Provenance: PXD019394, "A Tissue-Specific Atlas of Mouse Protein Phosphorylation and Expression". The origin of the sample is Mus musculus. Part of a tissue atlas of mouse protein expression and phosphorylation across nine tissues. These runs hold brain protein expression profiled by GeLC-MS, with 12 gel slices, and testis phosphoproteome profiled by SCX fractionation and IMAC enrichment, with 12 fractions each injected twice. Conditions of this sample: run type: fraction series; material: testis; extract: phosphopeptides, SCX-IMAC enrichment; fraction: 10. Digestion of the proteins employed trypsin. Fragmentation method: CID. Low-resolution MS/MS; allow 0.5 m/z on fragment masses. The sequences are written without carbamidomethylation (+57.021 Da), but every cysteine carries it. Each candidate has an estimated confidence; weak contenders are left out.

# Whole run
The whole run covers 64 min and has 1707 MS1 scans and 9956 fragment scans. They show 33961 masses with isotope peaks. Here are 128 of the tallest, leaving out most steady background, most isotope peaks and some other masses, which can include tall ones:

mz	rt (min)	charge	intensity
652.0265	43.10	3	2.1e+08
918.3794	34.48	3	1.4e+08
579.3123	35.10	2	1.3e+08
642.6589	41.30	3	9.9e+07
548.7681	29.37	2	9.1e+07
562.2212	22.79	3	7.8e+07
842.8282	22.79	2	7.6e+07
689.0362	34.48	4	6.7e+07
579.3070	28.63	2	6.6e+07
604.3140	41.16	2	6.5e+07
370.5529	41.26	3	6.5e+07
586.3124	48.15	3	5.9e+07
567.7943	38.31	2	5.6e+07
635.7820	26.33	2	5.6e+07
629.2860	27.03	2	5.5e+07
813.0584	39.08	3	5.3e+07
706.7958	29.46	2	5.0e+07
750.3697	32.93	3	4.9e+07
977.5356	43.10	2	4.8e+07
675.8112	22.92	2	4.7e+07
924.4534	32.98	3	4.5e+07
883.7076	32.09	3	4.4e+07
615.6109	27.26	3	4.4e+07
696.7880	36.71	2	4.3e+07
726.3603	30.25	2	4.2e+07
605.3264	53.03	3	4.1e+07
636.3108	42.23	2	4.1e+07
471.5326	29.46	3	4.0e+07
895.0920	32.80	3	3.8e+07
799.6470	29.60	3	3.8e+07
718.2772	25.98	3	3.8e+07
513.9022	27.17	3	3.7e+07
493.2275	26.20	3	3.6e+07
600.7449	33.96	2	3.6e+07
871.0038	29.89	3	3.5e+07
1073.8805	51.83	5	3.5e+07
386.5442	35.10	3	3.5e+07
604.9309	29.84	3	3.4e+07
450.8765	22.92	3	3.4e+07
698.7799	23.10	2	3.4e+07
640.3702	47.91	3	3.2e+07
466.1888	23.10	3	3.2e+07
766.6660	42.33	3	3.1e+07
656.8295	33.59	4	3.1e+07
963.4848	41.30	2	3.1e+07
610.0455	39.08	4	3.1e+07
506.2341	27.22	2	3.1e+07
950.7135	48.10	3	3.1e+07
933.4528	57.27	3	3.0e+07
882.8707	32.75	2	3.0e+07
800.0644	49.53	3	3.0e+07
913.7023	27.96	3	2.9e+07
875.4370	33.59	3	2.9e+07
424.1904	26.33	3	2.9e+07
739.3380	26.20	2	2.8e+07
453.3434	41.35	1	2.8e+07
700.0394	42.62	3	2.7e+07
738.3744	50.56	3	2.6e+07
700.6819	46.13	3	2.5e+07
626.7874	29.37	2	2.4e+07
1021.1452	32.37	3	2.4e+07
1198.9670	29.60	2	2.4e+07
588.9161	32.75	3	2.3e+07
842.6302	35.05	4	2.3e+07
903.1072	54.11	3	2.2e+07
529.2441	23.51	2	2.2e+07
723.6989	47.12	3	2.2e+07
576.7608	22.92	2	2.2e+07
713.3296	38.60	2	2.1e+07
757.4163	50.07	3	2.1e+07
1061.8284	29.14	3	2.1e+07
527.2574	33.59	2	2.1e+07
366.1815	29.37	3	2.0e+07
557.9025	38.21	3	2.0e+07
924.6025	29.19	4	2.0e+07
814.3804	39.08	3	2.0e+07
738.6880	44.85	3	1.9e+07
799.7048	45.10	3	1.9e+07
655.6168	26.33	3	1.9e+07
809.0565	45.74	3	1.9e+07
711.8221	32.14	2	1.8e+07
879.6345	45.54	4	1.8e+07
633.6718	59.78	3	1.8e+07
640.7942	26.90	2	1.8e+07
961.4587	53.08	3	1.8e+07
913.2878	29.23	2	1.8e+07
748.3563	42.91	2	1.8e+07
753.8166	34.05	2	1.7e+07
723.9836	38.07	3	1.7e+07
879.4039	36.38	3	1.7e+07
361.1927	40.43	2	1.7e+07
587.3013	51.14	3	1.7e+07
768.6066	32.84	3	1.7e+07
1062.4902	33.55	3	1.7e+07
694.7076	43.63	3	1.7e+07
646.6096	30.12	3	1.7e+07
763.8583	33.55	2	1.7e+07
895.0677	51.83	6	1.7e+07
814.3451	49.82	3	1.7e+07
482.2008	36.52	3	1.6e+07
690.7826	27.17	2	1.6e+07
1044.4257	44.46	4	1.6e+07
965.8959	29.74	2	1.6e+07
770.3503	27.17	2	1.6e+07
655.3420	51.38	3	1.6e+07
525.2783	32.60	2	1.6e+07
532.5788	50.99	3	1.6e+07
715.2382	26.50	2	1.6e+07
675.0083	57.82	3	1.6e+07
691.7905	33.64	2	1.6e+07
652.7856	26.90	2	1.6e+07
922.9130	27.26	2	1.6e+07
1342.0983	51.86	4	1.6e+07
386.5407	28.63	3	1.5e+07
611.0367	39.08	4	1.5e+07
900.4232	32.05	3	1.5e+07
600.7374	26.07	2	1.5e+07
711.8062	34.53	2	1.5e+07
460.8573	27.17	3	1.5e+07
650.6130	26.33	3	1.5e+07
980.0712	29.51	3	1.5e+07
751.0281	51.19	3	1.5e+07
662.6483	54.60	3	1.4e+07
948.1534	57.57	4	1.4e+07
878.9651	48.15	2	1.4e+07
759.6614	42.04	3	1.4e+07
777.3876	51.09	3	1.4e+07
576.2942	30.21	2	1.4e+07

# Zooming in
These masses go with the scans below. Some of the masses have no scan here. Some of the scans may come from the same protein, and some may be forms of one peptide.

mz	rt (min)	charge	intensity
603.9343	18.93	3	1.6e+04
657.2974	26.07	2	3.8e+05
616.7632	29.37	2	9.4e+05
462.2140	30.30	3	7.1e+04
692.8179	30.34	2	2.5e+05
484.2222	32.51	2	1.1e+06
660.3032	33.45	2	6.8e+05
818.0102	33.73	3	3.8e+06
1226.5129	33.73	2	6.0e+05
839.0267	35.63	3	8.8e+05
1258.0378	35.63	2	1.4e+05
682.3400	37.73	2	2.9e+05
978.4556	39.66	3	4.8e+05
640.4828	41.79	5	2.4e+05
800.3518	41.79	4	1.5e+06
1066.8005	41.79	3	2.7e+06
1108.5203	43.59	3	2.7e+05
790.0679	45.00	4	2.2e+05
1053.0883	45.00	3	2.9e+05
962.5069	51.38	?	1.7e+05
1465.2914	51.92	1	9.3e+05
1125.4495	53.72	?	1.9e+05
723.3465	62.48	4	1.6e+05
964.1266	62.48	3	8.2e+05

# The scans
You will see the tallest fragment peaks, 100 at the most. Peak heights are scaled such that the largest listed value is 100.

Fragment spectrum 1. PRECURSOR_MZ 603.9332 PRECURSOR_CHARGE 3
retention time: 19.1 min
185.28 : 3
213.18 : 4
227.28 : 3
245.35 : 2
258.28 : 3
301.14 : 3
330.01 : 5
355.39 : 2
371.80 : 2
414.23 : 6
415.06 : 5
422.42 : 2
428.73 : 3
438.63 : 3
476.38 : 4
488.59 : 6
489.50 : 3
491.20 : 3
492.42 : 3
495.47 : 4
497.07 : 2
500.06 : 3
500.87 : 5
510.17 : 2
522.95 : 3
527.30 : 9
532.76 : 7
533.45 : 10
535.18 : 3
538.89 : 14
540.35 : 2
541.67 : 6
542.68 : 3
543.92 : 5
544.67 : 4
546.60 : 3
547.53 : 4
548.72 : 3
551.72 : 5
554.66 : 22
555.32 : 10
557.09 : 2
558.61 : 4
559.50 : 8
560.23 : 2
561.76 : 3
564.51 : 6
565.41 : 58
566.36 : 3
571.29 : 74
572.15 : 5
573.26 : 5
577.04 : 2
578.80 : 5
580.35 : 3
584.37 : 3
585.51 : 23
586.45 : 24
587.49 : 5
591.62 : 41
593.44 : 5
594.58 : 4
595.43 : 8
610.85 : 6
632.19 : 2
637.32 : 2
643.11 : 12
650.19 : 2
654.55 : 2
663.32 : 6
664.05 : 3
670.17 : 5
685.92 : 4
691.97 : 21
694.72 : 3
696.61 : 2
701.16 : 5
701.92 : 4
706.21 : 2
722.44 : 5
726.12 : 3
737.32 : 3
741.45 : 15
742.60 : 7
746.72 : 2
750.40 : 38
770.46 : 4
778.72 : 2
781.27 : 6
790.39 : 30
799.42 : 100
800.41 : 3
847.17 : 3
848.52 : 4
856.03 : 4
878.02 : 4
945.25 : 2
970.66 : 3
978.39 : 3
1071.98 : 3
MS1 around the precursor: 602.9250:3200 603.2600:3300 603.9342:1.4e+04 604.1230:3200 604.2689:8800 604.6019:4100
Candidate: VLGGTGSGGKS[+79.9663]SAGSGS[+79.9663]KR (about even); else VLGGTGSGGKSS[+79.9663]AGSGS[+79.9663]KR (less likely); else VLGGTGS[+79.9663]GGKSSAGSGS[+79.9663]KR (less likely); else VLGGTGSGGKS[+79.9663]SAGS[+79.9663]GSKR (less likely)
Protein: Zinc finger SWIM domain-containing protein 8 (Zswim8, Q3UHH1)
Marked peaks, taking the likeliest candidate: 213.18 [b2] | 527.30 [y4] | 533.45 [y17+++] | 555.32 [b7-NH3] | 571.29 [prec-H3PO4+++] | 591.62 [y11++] | 593.44 [b15-H3PO4++] | 643.11 [y14-H3PO4++] | 691.97 [y14++] | 750.40 [y17-H3PO4++] | 790.39 [y17-H2O++] | 799.42 [y17++]

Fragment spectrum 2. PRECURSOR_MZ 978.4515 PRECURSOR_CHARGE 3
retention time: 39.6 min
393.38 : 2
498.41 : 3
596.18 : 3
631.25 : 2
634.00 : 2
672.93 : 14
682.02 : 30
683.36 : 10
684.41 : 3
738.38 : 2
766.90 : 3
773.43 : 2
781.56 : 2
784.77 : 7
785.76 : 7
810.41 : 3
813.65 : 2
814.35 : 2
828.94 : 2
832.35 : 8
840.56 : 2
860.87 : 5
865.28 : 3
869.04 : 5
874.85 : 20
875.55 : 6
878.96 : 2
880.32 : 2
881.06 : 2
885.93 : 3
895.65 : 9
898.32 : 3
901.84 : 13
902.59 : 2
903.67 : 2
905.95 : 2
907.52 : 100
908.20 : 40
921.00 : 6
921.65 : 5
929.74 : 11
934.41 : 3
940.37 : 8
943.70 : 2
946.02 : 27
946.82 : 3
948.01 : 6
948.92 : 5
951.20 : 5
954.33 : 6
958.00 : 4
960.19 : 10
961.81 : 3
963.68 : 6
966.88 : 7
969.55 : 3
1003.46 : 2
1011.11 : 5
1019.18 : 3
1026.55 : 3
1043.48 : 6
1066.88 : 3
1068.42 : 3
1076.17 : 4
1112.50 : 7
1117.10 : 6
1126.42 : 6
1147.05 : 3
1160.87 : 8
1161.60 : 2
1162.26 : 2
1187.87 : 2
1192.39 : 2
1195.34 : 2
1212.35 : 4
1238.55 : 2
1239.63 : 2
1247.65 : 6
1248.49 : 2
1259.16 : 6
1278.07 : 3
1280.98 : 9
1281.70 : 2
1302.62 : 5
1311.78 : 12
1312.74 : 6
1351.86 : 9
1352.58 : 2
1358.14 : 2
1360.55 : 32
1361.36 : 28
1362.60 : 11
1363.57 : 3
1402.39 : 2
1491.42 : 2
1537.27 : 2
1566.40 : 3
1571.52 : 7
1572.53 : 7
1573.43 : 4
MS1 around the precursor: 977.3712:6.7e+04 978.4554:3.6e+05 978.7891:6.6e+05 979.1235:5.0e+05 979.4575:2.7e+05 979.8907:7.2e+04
Candidate: NVPESSPHS[+79.9663]PCEGLPPEAALTPRPEGK (about even); else NVPESS[+79.9663]PHSPCEGLPPEAALTPRPEGK (less likely); else NVPES[+79.9663]SPHSPCEGLPPEAALTPRPEGK (less likely)
Protein: Zinc finger SWIM domain-containing protein 8 (Zswim8, Q3UHH1)
Marked peaks, taking the likeliest candidate: 672.93 [y13-H2O++] | 682.02 [y13++] | 683.36 [y6] | 684.41 [y6 isotope] | 766.90 [y15++] | 907.52 [y25+++] | 929.74 [b26+++] | 934.41 [b18-H3PO4++] | 946.02 [prec-H3PO4+++] | 948.01 [b17++] | 960.19 [y18++] | 1026.55 [b20-H3PO4++] | 1043.48 [y19++] | 1112.50 [b10] | 1311.78 [y25-H3PO4++] | 1351.86 [y25-H2O++] | 1360.55 [y25++] | 1571.52 [b14] | 1572.53 [b14 isotope]

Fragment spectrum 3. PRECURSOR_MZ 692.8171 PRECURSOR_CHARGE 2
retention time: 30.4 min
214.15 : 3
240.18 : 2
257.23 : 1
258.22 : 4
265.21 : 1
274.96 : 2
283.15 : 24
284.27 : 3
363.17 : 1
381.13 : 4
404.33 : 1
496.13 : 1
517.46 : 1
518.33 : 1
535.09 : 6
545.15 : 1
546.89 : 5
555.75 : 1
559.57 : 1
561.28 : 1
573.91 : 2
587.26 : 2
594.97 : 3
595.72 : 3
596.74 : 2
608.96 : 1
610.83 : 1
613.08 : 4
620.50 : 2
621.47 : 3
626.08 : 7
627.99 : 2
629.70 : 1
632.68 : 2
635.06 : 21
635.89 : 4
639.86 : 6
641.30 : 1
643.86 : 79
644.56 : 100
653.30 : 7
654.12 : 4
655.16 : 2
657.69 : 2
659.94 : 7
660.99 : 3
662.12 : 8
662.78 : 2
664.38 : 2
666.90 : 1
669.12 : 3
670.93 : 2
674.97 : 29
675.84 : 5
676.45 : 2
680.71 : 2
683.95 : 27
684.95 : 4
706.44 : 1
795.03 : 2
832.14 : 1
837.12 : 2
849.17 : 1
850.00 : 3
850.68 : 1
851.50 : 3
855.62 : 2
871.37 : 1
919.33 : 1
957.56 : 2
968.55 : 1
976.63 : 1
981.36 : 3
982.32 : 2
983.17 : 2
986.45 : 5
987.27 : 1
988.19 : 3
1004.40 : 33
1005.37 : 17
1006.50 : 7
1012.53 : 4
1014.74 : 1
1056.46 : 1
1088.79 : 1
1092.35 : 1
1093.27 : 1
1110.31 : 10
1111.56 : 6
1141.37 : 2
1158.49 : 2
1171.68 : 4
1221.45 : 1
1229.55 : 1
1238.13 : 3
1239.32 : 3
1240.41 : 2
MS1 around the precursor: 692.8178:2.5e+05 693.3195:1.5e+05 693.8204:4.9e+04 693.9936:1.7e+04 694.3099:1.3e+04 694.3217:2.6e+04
Candidate: RGS[+79.9663]PTTGLMEQK (almost certain)
Protein: Protein FAM83H (Fam83h, Q148V8)
Marked peaks: 214.15 [b2] | 274.96 [y2] | 283.15 [b3-H3PO4] | 381.13 [b3] | 535.09 [y4] | 643.86 [prec-H3PO4++] | 662.12 [b6-H2O] | 683.95 [prec-H2O++] | 981.36 [b9] | 982.32 [b9 isotope] | 986.45 [y9-H2O] | 987.27 [y9-H2O isotope] | 1004.40 [y9] | 1005.37 [y9 isotope] | 1012.53 [b10-H3PO4] | 1110.31 [b10]

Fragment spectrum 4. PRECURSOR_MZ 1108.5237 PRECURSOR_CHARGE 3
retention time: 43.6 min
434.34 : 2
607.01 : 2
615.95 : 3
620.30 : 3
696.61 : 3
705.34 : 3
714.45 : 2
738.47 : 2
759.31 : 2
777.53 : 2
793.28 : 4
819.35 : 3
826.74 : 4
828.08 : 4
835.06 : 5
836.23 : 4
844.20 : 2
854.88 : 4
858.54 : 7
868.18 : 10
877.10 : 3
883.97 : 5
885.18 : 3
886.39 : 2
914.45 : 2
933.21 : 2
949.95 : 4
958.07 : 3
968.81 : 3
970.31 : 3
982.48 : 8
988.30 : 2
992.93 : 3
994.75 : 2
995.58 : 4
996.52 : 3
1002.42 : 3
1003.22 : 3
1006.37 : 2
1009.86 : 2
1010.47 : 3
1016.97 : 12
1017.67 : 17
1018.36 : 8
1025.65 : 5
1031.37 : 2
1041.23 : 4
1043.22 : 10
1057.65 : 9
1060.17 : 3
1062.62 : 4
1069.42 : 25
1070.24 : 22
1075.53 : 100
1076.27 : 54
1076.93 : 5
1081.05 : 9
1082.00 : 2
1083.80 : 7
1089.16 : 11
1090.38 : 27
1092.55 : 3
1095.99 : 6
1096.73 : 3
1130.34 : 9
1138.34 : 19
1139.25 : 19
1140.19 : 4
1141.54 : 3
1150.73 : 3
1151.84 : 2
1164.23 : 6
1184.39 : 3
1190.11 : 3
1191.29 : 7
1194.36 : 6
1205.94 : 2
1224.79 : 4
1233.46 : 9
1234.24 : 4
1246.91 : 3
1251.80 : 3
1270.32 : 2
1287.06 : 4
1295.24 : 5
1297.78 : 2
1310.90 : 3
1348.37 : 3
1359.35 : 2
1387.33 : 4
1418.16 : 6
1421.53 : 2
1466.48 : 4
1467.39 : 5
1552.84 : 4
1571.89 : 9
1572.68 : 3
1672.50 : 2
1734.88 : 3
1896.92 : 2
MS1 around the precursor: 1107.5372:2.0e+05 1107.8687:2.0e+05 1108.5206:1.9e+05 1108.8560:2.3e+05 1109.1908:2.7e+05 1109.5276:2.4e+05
Candidate: YSEPRGS[+79.9663]PERAVLETPSTQGQDGSPESLIR (more likely than not); else YS[+79.9663]EPRGSPERAVLETPSTQGQDGSPESLIR (less likely)
Protein: Cullin-9 (Cul9, Q80TT8)
Marked peaks, taking the likeliest candidate: 607.01 [b11-H3PO4++] | 714.45 [y6] | 858.54 [y8] | 868.18 [b15-H2O++] | 958.07 [y18++] | 1043.22 [y20++] | 1076.27 [prec-H3PO4+++] | 1233.46 [b22++] | 1571.89 [y15]

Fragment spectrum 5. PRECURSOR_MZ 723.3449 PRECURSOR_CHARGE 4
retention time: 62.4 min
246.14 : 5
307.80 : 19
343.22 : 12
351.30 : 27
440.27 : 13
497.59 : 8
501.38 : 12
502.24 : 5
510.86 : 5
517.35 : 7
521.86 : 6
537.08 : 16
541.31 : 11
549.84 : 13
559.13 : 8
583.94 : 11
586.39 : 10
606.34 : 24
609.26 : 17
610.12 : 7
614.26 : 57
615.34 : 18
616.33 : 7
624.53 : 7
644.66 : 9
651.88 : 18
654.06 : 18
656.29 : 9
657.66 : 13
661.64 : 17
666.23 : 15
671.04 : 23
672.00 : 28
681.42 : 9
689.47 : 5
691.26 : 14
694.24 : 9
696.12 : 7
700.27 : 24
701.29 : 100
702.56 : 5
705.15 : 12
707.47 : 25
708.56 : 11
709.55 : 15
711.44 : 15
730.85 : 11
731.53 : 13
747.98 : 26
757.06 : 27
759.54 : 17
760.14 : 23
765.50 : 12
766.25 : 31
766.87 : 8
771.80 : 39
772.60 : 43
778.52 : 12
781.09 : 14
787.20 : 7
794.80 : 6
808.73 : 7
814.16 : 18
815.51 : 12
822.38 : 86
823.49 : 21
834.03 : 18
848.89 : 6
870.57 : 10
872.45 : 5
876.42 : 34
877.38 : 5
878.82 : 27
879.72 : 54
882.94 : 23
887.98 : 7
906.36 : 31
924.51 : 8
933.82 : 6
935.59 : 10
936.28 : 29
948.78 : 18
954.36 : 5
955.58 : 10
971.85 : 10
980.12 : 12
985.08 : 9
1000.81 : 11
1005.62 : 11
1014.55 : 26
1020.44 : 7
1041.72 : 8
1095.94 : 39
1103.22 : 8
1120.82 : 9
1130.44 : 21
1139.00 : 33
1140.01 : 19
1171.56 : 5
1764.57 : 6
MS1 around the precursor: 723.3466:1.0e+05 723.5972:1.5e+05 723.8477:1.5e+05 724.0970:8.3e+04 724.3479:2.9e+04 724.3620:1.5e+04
Candidate: LDNLHSCFCALQALIDSCASPASLAR (almost certain)
Protein: Aspartyl aminopeptidase (Dnpep, Q9Z2W0)
Marked peaks: 246.14 [y2] | 307.80 [y6++] | 343.22 [b3] | 351.30 [y7++] | 517.35 [y5] | 614.26 [y6] | 615.34 [y6 isotope] | 624.53 [y12++] | 666.23 [b11++] | 672.00 [y13-H2O++] | 701.29 [y7] | 707.47 [y14-H2O++] | 766.25 [b13++] | 772.60 [y8] | 822.38 [b14++] | 872.45 [y17++] | 878.82 [b15++] | 936.28 [b16++] | 980.12 [b17++] | 1095.94 [b19++] | 1139.00 [b20++]

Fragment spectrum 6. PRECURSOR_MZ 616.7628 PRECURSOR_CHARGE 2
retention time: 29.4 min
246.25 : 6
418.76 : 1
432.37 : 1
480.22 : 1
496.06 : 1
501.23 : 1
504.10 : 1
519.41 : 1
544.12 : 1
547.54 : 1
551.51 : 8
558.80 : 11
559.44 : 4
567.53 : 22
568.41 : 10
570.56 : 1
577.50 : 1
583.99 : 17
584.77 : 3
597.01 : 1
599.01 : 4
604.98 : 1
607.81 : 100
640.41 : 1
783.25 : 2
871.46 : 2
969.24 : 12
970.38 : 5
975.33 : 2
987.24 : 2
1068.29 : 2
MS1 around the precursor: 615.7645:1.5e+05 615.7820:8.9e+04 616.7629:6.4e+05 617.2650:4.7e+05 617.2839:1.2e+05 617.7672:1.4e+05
Candidate: EKGGFS[+79.9663]DADVK (almost certain)
Protein: Thyroid hormone receptor-associated protein 3 (Thrap3, Q569Z6)
Marked peaks: 246.25 [y2] | 607.81 [prec-H2O++] | 969.24 [b9-H2O] | 975.33 [y9] | 987.24 [b9]

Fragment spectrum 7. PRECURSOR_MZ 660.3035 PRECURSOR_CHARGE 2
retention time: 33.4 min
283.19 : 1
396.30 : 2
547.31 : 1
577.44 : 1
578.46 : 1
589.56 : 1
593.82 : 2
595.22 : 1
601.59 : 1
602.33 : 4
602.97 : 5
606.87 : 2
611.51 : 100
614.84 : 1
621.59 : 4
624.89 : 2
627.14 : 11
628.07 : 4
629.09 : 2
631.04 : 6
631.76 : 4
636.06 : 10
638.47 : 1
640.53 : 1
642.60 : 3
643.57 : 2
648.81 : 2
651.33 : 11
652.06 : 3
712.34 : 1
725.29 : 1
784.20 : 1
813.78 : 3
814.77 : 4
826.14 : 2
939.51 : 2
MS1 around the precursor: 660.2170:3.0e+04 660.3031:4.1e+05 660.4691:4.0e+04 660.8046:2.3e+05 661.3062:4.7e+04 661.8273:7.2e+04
Candidate: RGS[+79.9663]LTFAGESSK (highly likely)
Protein: Protein FAM83H (Fam83h, Q148V8)
Marked peaks: 283.19 [b3-H3PO4] | 396.30 [b4-H3PO4] | 611.51 [prec-H3PO4++] | 651.33 [prec-H2O++]

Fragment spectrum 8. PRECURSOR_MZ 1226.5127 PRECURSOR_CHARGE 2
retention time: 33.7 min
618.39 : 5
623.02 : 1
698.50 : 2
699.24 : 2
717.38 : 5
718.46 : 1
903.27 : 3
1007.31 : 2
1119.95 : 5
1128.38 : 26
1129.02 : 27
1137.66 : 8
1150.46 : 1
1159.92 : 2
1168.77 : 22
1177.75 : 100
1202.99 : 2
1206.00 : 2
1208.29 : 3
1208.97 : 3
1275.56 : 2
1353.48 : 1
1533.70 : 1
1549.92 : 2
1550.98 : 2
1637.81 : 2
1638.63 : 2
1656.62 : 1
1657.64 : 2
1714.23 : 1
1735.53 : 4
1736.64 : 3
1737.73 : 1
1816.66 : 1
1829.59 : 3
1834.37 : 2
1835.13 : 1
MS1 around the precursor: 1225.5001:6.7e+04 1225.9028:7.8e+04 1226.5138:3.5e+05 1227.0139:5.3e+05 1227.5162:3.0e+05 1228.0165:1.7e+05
Candidate: KVLS[+79.9663]DS[+79.9663]EEEEKDADVPGTSTR (highly likely)
Protein: PH-interacting protein (Phip, Q8VDD9)
Marked peaks: 618.39 [y6] | 717.38 [y7] | 718.46 [y7 isotope] | 903.27 [y9] | 1128.38 [y11-H2O] | 1177.75 [prec-H3PO4++] | 1208.29 [b10-H3PO4] | 1275.56 [y12] | 1637.81 [b14-H3PO4] | 1638.63 [b14-H3PO4 isotope] | 1735.53 [b14] | 1816.66 [b15-H2O] | 1829.59 [y16]

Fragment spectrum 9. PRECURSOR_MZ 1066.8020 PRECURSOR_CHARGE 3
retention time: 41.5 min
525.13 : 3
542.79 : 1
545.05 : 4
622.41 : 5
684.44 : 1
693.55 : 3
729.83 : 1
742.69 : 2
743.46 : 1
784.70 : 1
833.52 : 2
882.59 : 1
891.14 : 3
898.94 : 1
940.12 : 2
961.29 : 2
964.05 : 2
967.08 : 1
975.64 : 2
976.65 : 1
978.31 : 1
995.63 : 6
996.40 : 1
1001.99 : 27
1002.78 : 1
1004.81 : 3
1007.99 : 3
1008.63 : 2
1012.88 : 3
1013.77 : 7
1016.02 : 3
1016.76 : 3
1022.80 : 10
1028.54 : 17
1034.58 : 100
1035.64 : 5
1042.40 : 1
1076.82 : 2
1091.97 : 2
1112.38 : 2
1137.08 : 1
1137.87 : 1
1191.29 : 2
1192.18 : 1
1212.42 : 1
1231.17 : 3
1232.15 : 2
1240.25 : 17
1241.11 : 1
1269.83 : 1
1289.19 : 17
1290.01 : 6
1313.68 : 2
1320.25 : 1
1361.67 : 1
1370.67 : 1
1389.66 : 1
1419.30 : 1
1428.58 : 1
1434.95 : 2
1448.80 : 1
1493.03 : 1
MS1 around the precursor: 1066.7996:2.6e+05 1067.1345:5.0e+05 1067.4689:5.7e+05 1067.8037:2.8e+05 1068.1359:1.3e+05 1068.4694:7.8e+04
Candidate: MGRFPVREDLS[+79.9663]DVT[+79.9663]DEDTGPAQPPPPSK (highly likely)
Protein: Rab-like protein 6 (Rabl6, Q5U3K5)
Marked peaks: 545.05 [b9++] | 622.41 [y6] | 693.55 [b12-H3PO4++] | 891.14 [b15-H3PO4++] | 995.63 [b16-H2O++] | 1012.88 [b17-H3PO4++] | 1034.58 [prec-H3PO4+++] | 1076.82 [y11] | 1091.97 [b19-H3PO4++] | 1240.25 [b22-H3PO4++] | 1289.19 [b22++]

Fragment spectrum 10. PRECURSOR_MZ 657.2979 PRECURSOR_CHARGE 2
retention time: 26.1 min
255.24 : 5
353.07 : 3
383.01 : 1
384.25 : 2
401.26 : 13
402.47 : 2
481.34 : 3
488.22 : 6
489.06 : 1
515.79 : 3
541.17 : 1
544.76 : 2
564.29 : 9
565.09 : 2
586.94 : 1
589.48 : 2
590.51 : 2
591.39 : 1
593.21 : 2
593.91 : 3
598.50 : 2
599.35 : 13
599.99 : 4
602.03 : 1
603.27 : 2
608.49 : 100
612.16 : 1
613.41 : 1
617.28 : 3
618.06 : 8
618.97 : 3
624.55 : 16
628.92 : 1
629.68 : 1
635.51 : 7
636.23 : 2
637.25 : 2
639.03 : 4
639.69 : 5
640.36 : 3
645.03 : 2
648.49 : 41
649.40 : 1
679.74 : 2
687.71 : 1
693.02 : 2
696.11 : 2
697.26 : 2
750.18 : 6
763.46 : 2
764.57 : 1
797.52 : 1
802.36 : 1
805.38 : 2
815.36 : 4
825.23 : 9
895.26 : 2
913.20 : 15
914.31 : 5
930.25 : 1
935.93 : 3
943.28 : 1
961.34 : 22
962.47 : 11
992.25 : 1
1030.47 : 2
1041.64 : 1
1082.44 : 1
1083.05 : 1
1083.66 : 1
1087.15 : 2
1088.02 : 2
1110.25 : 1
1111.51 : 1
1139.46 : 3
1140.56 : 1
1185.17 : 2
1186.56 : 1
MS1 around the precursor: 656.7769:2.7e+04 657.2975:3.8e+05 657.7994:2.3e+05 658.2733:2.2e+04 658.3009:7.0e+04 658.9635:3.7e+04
Candidate: KGS[+79.9663]PTQAYPER (almost certain)
Protein: Protein FAM83H (Fam83h, Q148V8)
Marked peaks: 255.24 [b3-H3PO4] | 353.07 [b3] | 384.25 [y3-NH3] | 401.26 [y3] | 481.34 [y8++] | 515.79 [y9-H3PO4++] | 564.29 [y4] | 565.09 [y4 isotope] | 593.21 [y10++] | 608.49 [prec-H3PO4++] | 617.28 [y5-H2O] | 648.49 [prec-H2O++] | 750.18 [b7] | 763.46 [y6] | 764.57 [y6 isotope] | 815.36 [b8-H3PO4] | 913.20 [b8] | 914.31 [b8 isotope] | 961.34 [y8] | 962.47 [y8 isotope] | 1030.47 [y9-H3PO4] | 1139.46 [b10] | 1140.56 [b10 isotope]

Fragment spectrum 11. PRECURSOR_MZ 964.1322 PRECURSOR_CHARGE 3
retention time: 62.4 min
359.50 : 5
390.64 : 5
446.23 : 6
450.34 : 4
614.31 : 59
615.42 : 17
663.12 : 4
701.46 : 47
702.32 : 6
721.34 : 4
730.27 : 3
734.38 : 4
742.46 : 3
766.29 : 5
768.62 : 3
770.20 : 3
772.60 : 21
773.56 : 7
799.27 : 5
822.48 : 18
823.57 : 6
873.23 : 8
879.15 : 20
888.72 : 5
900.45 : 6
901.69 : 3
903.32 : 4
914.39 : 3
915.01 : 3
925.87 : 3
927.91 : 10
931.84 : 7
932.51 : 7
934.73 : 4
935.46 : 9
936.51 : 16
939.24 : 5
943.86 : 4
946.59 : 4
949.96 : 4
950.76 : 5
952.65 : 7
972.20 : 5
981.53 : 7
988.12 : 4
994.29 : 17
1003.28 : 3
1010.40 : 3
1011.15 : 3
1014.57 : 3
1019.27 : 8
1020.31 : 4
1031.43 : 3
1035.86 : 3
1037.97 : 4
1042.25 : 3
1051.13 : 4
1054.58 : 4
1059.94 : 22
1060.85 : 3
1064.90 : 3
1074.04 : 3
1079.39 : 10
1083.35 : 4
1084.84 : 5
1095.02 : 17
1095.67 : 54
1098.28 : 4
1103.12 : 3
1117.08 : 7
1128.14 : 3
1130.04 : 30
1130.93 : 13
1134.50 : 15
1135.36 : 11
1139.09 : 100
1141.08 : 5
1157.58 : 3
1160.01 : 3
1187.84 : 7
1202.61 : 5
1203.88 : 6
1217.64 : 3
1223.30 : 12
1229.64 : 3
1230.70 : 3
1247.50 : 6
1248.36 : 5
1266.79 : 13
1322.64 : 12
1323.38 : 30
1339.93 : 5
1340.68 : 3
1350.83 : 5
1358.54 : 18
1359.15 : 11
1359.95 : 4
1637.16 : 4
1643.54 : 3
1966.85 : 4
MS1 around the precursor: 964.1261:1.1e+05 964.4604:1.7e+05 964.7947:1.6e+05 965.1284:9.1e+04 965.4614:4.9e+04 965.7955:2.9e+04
The same neutral mass as scan 5, in a different charge state and at about the same time. Shared peaks include scan 5's b15++, b16++, b19++, b20++, y6, y7 and y8.
Candidate: LDNLHSCFCALQALIDSCASPASLAR (highly likely)
Protein: Aspartyl aminopeptidase (Dnpep, Q9Z2W0)
Marked peaks: 446.23 [y4] | 614.31 [y6] | 615.42 [y6 isotope] | 701.46 [y7] | 702.32 [y7 isotope] | 772.60 [y8] | 773.56 [y8 isotope] | 822.48 [b14++ or b7-H2O] | 879.15 [b15++] | 914.39 [y9-H2O] | 927.91 [b16-NH3++ or b16-H2O++] | 932.51 [y9] | 936.51 [b16++] | 952.65 [y18++] | 1059.94 [b18++] | 1095.67 [b19++] | 1130.04 [b20-H2O++] | 1134.50 [y11] | 1135.36 [y11 isotope] | 1139.09 [b20++] | 1223.30 [b22++] | 1229.64 [y12-H2O] | 1247.50 [y12] | 1248.36 [y12 isotope] | 1266.79 [b23++] | 1322.64 [y24-H2O++] | 1323.38 [b24++] | 1358.54 [b25++]

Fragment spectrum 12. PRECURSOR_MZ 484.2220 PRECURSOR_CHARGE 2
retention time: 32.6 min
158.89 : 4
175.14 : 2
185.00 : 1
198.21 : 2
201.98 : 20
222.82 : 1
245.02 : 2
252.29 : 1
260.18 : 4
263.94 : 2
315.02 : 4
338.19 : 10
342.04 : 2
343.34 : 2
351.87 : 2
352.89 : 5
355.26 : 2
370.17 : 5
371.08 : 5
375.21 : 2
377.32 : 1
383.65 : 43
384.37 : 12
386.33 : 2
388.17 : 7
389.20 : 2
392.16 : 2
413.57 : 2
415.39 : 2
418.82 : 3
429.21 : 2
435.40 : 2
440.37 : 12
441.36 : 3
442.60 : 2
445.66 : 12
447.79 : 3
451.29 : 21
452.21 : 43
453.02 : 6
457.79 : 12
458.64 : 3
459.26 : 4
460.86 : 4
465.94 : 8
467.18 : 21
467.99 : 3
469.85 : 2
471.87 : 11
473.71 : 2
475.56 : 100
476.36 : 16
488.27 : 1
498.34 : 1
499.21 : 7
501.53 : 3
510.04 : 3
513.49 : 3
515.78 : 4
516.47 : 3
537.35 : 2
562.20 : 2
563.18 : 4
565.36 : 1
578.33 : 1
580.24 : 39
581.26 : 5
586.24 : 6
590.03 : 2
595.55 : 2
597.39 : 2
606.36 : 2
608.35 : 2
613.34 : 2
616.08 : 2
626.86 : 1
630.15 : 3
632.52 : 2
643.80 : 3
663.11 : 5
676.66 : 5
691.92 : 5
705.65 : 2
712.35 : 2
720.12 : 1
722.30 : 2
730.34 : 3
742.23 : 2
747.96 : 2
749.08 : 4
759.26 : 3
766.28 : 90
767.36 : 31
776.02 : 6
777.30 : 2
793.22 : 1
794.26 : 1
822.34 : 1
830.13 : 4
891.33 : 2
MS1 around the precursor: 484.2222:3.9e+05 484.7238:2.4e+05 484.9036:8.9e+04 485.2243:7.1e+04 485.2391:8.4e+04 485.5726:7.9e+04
Candidate: SNWQNYR (almost certain)
Protein: Thyroid hormone receptor-associated protein 3 (Thrap3, Q569Z6)
Marked peaks: 175.14 [y1] | 201.98 [b2] | 338.19 [y2] | 370.17 [b3-H2O] | 371.08 [b3-NH3] | 383.65 [y5++] | 388.17 [b3] | 389.20 [b3 isotope] | 452.21 [y3] | 453.02 [y3 isotope] | 475.56 [prec-H2O++] | 499.21 [b4-NH3] | 580.24 [y4] | 581.26 [y4 isotope] | 630.15 [b5] | 766.28 [y5] | 767.36 [y5 isotope]

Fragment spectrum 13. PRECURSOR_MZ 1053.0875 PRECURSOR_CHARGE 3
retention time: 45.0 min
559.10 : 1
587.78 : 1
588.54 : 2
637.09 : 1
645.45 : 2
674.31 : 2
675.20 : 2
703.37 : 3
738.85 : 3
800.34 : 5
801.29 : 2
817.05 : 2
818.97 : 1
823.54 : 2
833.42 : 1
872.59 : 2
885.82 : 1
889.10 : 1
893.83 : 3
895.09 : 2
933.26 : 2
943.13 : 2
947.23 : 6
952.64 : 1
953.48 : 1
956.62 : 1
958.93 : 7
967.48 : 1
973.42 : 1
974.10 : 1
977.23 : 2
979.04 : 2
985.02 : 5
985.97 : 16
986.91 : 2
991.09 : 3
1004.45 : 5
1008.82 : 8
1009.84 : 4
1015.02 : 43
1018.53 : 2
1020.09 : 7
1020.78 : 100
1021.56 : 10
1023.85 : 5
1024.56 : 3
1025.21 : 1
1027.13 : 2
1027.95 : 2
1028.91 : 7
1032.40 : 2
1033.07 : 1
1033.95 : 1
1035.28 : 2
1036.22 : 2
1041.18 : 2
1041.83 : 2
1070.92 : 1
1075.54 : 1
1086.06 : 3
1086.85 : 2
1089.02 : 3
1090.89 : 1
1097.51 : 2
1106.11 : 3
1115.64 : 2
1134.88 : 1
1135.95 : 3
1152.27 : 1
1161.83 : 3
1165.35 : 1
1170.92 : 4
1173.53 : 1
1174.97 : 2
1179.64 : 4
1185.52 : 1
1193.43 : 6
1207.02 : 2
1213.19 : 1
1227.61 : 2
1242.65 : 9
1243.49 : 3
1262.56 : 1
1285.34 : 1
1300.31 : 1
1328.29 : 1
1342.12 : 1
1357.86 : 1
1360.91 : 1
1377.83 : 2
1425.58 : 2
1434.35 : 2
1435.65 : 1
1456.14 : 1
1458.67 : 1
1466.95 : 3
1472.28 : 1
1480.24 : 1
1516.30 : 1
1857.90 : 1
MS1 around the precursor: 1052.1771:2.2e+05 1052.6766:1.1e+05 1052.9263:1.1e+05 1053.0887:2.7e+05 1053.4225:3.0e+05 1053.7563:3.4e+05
Candidate: ADEENDSQMS[+79.9663]PSHSSADDHSNWFVIGSK (highly likely)
Protein: Transcription factor SPT20 homolog (Supt20h, Q7TT00)
Marked peaks: 674.31 [b6] | 893.83 [y16++] | 985.97 [y18++] | 1020.78 [prec-H3PO4+++] | 1086.06 [y20-H3PO4++] | 1193.43 [y22-H3PO4++] | 1242.65 [y22++]

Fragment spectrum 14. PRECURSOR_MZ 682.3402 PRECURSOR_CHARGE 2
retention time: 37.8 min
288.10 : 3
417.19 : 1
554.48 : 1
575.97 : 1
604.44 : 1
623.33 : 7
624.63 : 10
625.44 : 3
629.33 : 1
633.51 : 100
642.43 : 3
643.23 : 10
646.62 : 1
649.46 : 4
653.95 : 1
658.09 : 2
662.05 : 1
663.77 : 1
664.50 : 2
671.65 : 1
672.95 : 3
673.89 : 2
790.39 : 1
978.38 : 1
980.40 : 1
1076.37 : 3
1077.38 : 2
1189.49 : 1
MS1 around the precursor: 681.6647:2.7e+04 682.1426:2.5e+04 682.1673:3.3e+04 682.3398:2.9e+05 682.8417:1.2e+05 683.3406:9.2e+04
Candidate: RINGLS[+79.9663]PEEIR (almost certain)
Protein: Katanin p60 ATPase-containing subunit A-like 1 (Katnal1, Q8K0T4)
Marked peaks: 288.10 [y2] | 417.19 [y3] | 623.33 [b6-H3PO4] | 633.51 [prec-H3PO4++] | 643.23 [y5] | 978.38 [b9-H3PO4]

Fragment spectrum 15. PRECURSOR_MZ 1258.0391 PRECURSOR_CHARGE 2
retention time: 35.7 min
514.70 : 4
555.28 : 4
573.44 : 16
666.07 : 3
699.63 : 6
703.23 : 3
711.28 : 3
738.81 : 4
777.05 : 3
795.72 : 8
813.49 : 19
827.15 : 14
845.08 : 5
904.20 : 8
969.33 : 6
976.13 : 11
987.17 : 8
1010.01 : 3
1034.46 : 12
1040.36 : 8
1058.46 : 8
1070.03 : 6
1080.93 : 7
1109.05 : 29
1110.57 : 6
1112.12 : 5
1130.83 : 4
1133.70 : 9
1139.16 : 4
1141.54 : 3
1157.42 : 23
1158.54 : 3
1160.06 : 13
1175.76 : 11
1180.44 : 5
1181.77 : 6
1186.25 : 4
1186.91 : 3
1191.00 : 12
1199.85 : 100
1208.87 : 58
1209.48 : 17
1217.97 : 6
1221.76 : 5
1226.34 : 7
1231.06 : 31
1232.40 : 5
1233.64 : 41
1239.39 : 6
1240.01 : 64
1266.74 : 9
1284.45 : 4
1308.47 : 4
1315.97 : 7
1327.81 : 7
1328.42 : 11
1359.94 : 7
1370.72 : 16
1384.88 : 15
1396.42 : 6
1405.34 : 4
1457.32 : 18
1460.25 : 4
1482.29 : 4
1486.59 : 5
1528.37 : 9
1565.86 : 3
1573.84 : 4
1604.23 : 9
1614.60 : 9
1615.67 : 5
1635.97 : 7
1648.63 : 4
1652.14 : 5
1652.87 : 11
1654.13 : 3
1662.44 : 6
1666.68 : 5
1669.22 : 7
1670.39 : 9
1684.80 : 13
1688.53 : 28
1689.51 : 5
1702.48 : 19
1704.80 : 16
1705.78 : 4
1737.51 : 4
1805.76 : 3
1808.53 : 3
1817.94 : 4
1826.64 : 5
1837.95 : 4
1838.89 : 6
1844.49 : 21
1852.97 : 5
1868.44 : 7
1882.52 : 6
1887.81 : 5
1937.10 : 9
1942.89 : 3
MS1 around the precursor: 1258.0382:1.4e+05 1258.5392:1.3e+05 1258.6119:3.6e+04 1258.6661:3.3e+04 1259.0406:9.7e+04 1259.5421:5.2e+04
Candidate: HTGMASIDSSAPETTSDSS[+79.9663]PTLSR (highly likely); else HTGMASIDSSAPETTSDS[+79.9663]SPTLSR (less likely)
Protein: Zinc finger SWIM domain-containing protein 8 (Zswim8, Q3UHH1)
Marked peaks, taking the likeliest candidate: 555.28 [y5-H2O] | 573.44 [y5] | 827.15 [y7] | 969.33 [b10-H2O] | 987.17 [b10] | 1040.36 [b11-H2O] | 1058.46 [b11] | 1208.87 [prec-H3PO4++] | 1231.06 [y11] | 1284.45 [b13] | 1457.32 [y13] | 1486.59 [b15] | 1528.37 [y14] | 1670.39 [b17-H2O] | 1688.53 [b17] | 1689.51 [b17 isotope] | 1702.48 [y16] | 1844.49 [b19-H3PO4]

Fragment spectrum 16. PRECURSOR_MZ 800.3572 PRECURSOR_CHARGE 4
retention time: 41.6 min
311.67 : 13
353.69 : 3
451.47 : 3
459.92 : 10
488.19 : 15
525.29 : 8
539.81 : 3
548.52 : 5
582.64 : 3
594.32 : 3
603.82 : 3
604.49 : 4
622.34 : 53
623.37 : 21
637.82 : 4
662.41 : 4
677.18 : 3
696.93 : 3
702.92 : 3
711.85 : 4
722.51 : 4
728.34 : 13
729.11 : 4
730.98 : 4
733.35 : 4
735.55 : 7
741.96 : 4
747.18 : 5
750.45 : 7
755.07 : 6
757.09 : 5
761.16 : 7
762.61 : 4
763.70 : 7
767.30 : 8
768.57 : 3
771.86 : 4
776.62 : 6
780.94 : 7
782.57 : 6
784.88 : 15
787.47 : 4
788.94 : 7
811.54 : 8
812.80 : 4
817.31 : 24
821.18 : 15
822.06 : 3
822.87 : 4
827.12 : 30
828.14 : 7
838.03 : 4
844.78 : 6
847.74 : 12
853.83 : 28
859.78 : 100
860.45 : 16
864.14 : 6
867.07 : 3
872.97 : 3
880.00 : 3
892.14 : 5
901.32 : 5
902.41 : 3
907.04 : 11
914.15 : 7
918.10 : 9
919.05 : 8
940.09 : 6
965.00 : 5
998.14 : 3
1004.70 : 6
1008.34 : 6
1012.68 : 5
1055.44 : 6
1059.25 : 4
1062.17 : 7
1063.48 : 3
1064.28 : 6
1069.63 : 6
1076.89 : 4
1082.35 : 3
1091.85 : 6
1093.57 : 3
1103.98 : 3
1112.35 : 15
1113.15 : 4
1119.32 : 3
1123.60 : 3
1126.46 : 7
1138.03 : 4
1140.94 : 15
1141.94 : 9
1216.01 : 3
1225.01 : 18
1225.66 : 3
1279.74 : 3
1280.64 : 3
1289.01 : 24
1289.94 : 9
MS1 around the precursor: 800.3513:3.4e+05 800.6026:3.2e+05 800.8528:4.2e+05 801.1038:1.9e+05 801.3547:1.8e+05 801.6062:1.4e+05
Candidate: MGRFPVREDLS[+79.9663]DVT[+79.9663]DEDTGPAQPPPPSK (highly likely)
Protein: Rab-like protein 6 (Rabl6, Q5U3K5)
Marked peaks: 311.67 [y6++] | 459.92 [y9++] | 488.19 [y10++] | 622.34 [y6] | 623.37 [y6 isotope] | 728.34 [b19-H3PO4+++] | 821.18 [y8] | 822.06 [y8 isotope] | 827.12 [b22-H3PO4+++ or b7-NH3] | 859.78 [b22+++] | 918.10 [y9] | 1012.68 [b17-H3PO4++] | 1063.48 [b18-H3PO4++] | 1091.85 [b19-H3PO4++] | 1112.35 [b18++] | 1140.94 [b19++] | 1225.01 [b21++] | 1289.01 [b22++]

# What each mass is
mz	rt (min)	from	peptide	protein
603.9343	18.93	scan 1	VLGGTGSGGKS[+79.9663]SAGSGS[+79.9663]KR (site uncertain)	Zswim8
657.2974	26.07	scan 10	KGS[+79.9663]PTQAYPER	Fam83h
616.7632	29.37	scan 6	EKGGFS[+79.9663]DADVK	Thrap3
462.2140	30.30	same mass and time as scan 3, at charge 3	RGS[+79.9663]PTTGLMEQK	Fam83h
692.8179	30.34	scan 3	RGS[+79.9663]PTTGLMEQK	Fam83h
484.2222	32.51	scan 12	SNWQNYR	Thrap3
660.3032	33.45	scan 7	RGS[+79.9663]LTFAGESSK	Fam83h
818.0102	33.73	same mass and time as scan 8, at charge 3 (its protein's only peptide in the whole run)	KVLS[+79.9663]DS[+79.9663]EEEEKDADVPGTSTR	Phip (rests on one peptide)
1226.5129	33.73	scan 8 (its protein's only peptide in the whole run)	KVLS[+79.9663]DS[+79.9663]EEEEKDADVPGTSTR	Phip (rests on one peptide)
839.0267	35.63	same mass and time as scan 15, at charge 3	HTGMASIDSSAPETTSDSS[+79.9663]PTLSR (site uncertain)	Zswim8
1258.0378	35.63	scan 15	HTGMASIDSSAPETTSDSS[+79.9663]PTLSR (site uncertain)	Zswim8
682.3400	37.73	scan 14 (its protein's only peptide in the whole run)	RINGLS[+79.9663]PEEIR	Katnal1 (rests on one peptide)
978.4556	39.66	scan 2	NVPESSPHS[+79.9663]PCEGLPPEAALTPRPEGK (site uncertain)	Zswim8
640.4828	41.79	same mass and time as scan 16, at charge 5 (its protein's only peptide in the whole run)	MGRFPVREDLS[+79.9663]DVT[+79.9663]DEDTGPAQPPPPSK	Rabl6 (rests on one peptide)
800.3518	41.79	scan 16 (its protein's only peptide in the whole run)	MGRFPVREDLS[+79.9663]DVT[+79.9663]DEDTGPAQPPPPSK	Rabl6 (rests on one peptide)
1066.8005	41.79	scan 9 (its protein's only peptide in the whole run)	MGRFPVREDLS[+79.9663]DVT[+79.9663]DEDTGPAQPPPPSK	Rabl6 (rests on one peptide)
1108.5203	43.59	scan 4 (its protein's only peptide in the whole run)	YSEPRGS[+79.9663]PERAVLETPSTQGQDGSPESLIR (site uncertain)	Cul9 (rests on one peptide)
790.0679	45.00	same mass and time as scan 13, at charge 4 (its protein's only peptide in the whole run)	ADEENDSQMS[+79.9663]PSHSSADDHSNWFVIGSK	Supt20h (rests on one peptide)
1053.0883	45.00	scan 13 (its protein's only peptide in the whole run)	ADEENDSQMS[+79.9663]PSHSSADDHSNWFVIGSK	Supt20h (rests on one peptide)
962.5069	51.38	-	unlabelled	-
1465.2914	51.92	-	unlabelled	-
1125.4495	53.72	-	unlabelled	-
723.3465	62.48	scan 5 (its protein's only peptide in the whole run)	LDNLHSCFCALQALIDSCASPASLAR	Dnpep (rests on one peptide)
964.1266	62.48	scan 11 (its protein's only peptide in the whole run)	LDNLHSCFCALQALIDSCASPASLAR	Dnpep (rests on one peptide)

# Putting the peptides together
- Scans 1, 2 and 15: 3 peptides of Zinc finger SWIM domain-containing protein 8 (Zswim8, Q3UHH1). These scans cover residues 584-602, 1086-1112 and 1140-1163 of its 1832 residues.
- Scans 3, 7 and 10: 3 peptides of Protein FAM83H (Fam83h, Q148V8). These scans cover residues 902-912, 924-935 and 968-979 of its 1209 residues.
- Scans 6 and 12: 2 peptides of Thyroid hormone receptor-associated protein 3 (Thrap3, Q569Z6). These scans cover residues 109-115 and 374-384 of its 951 residues.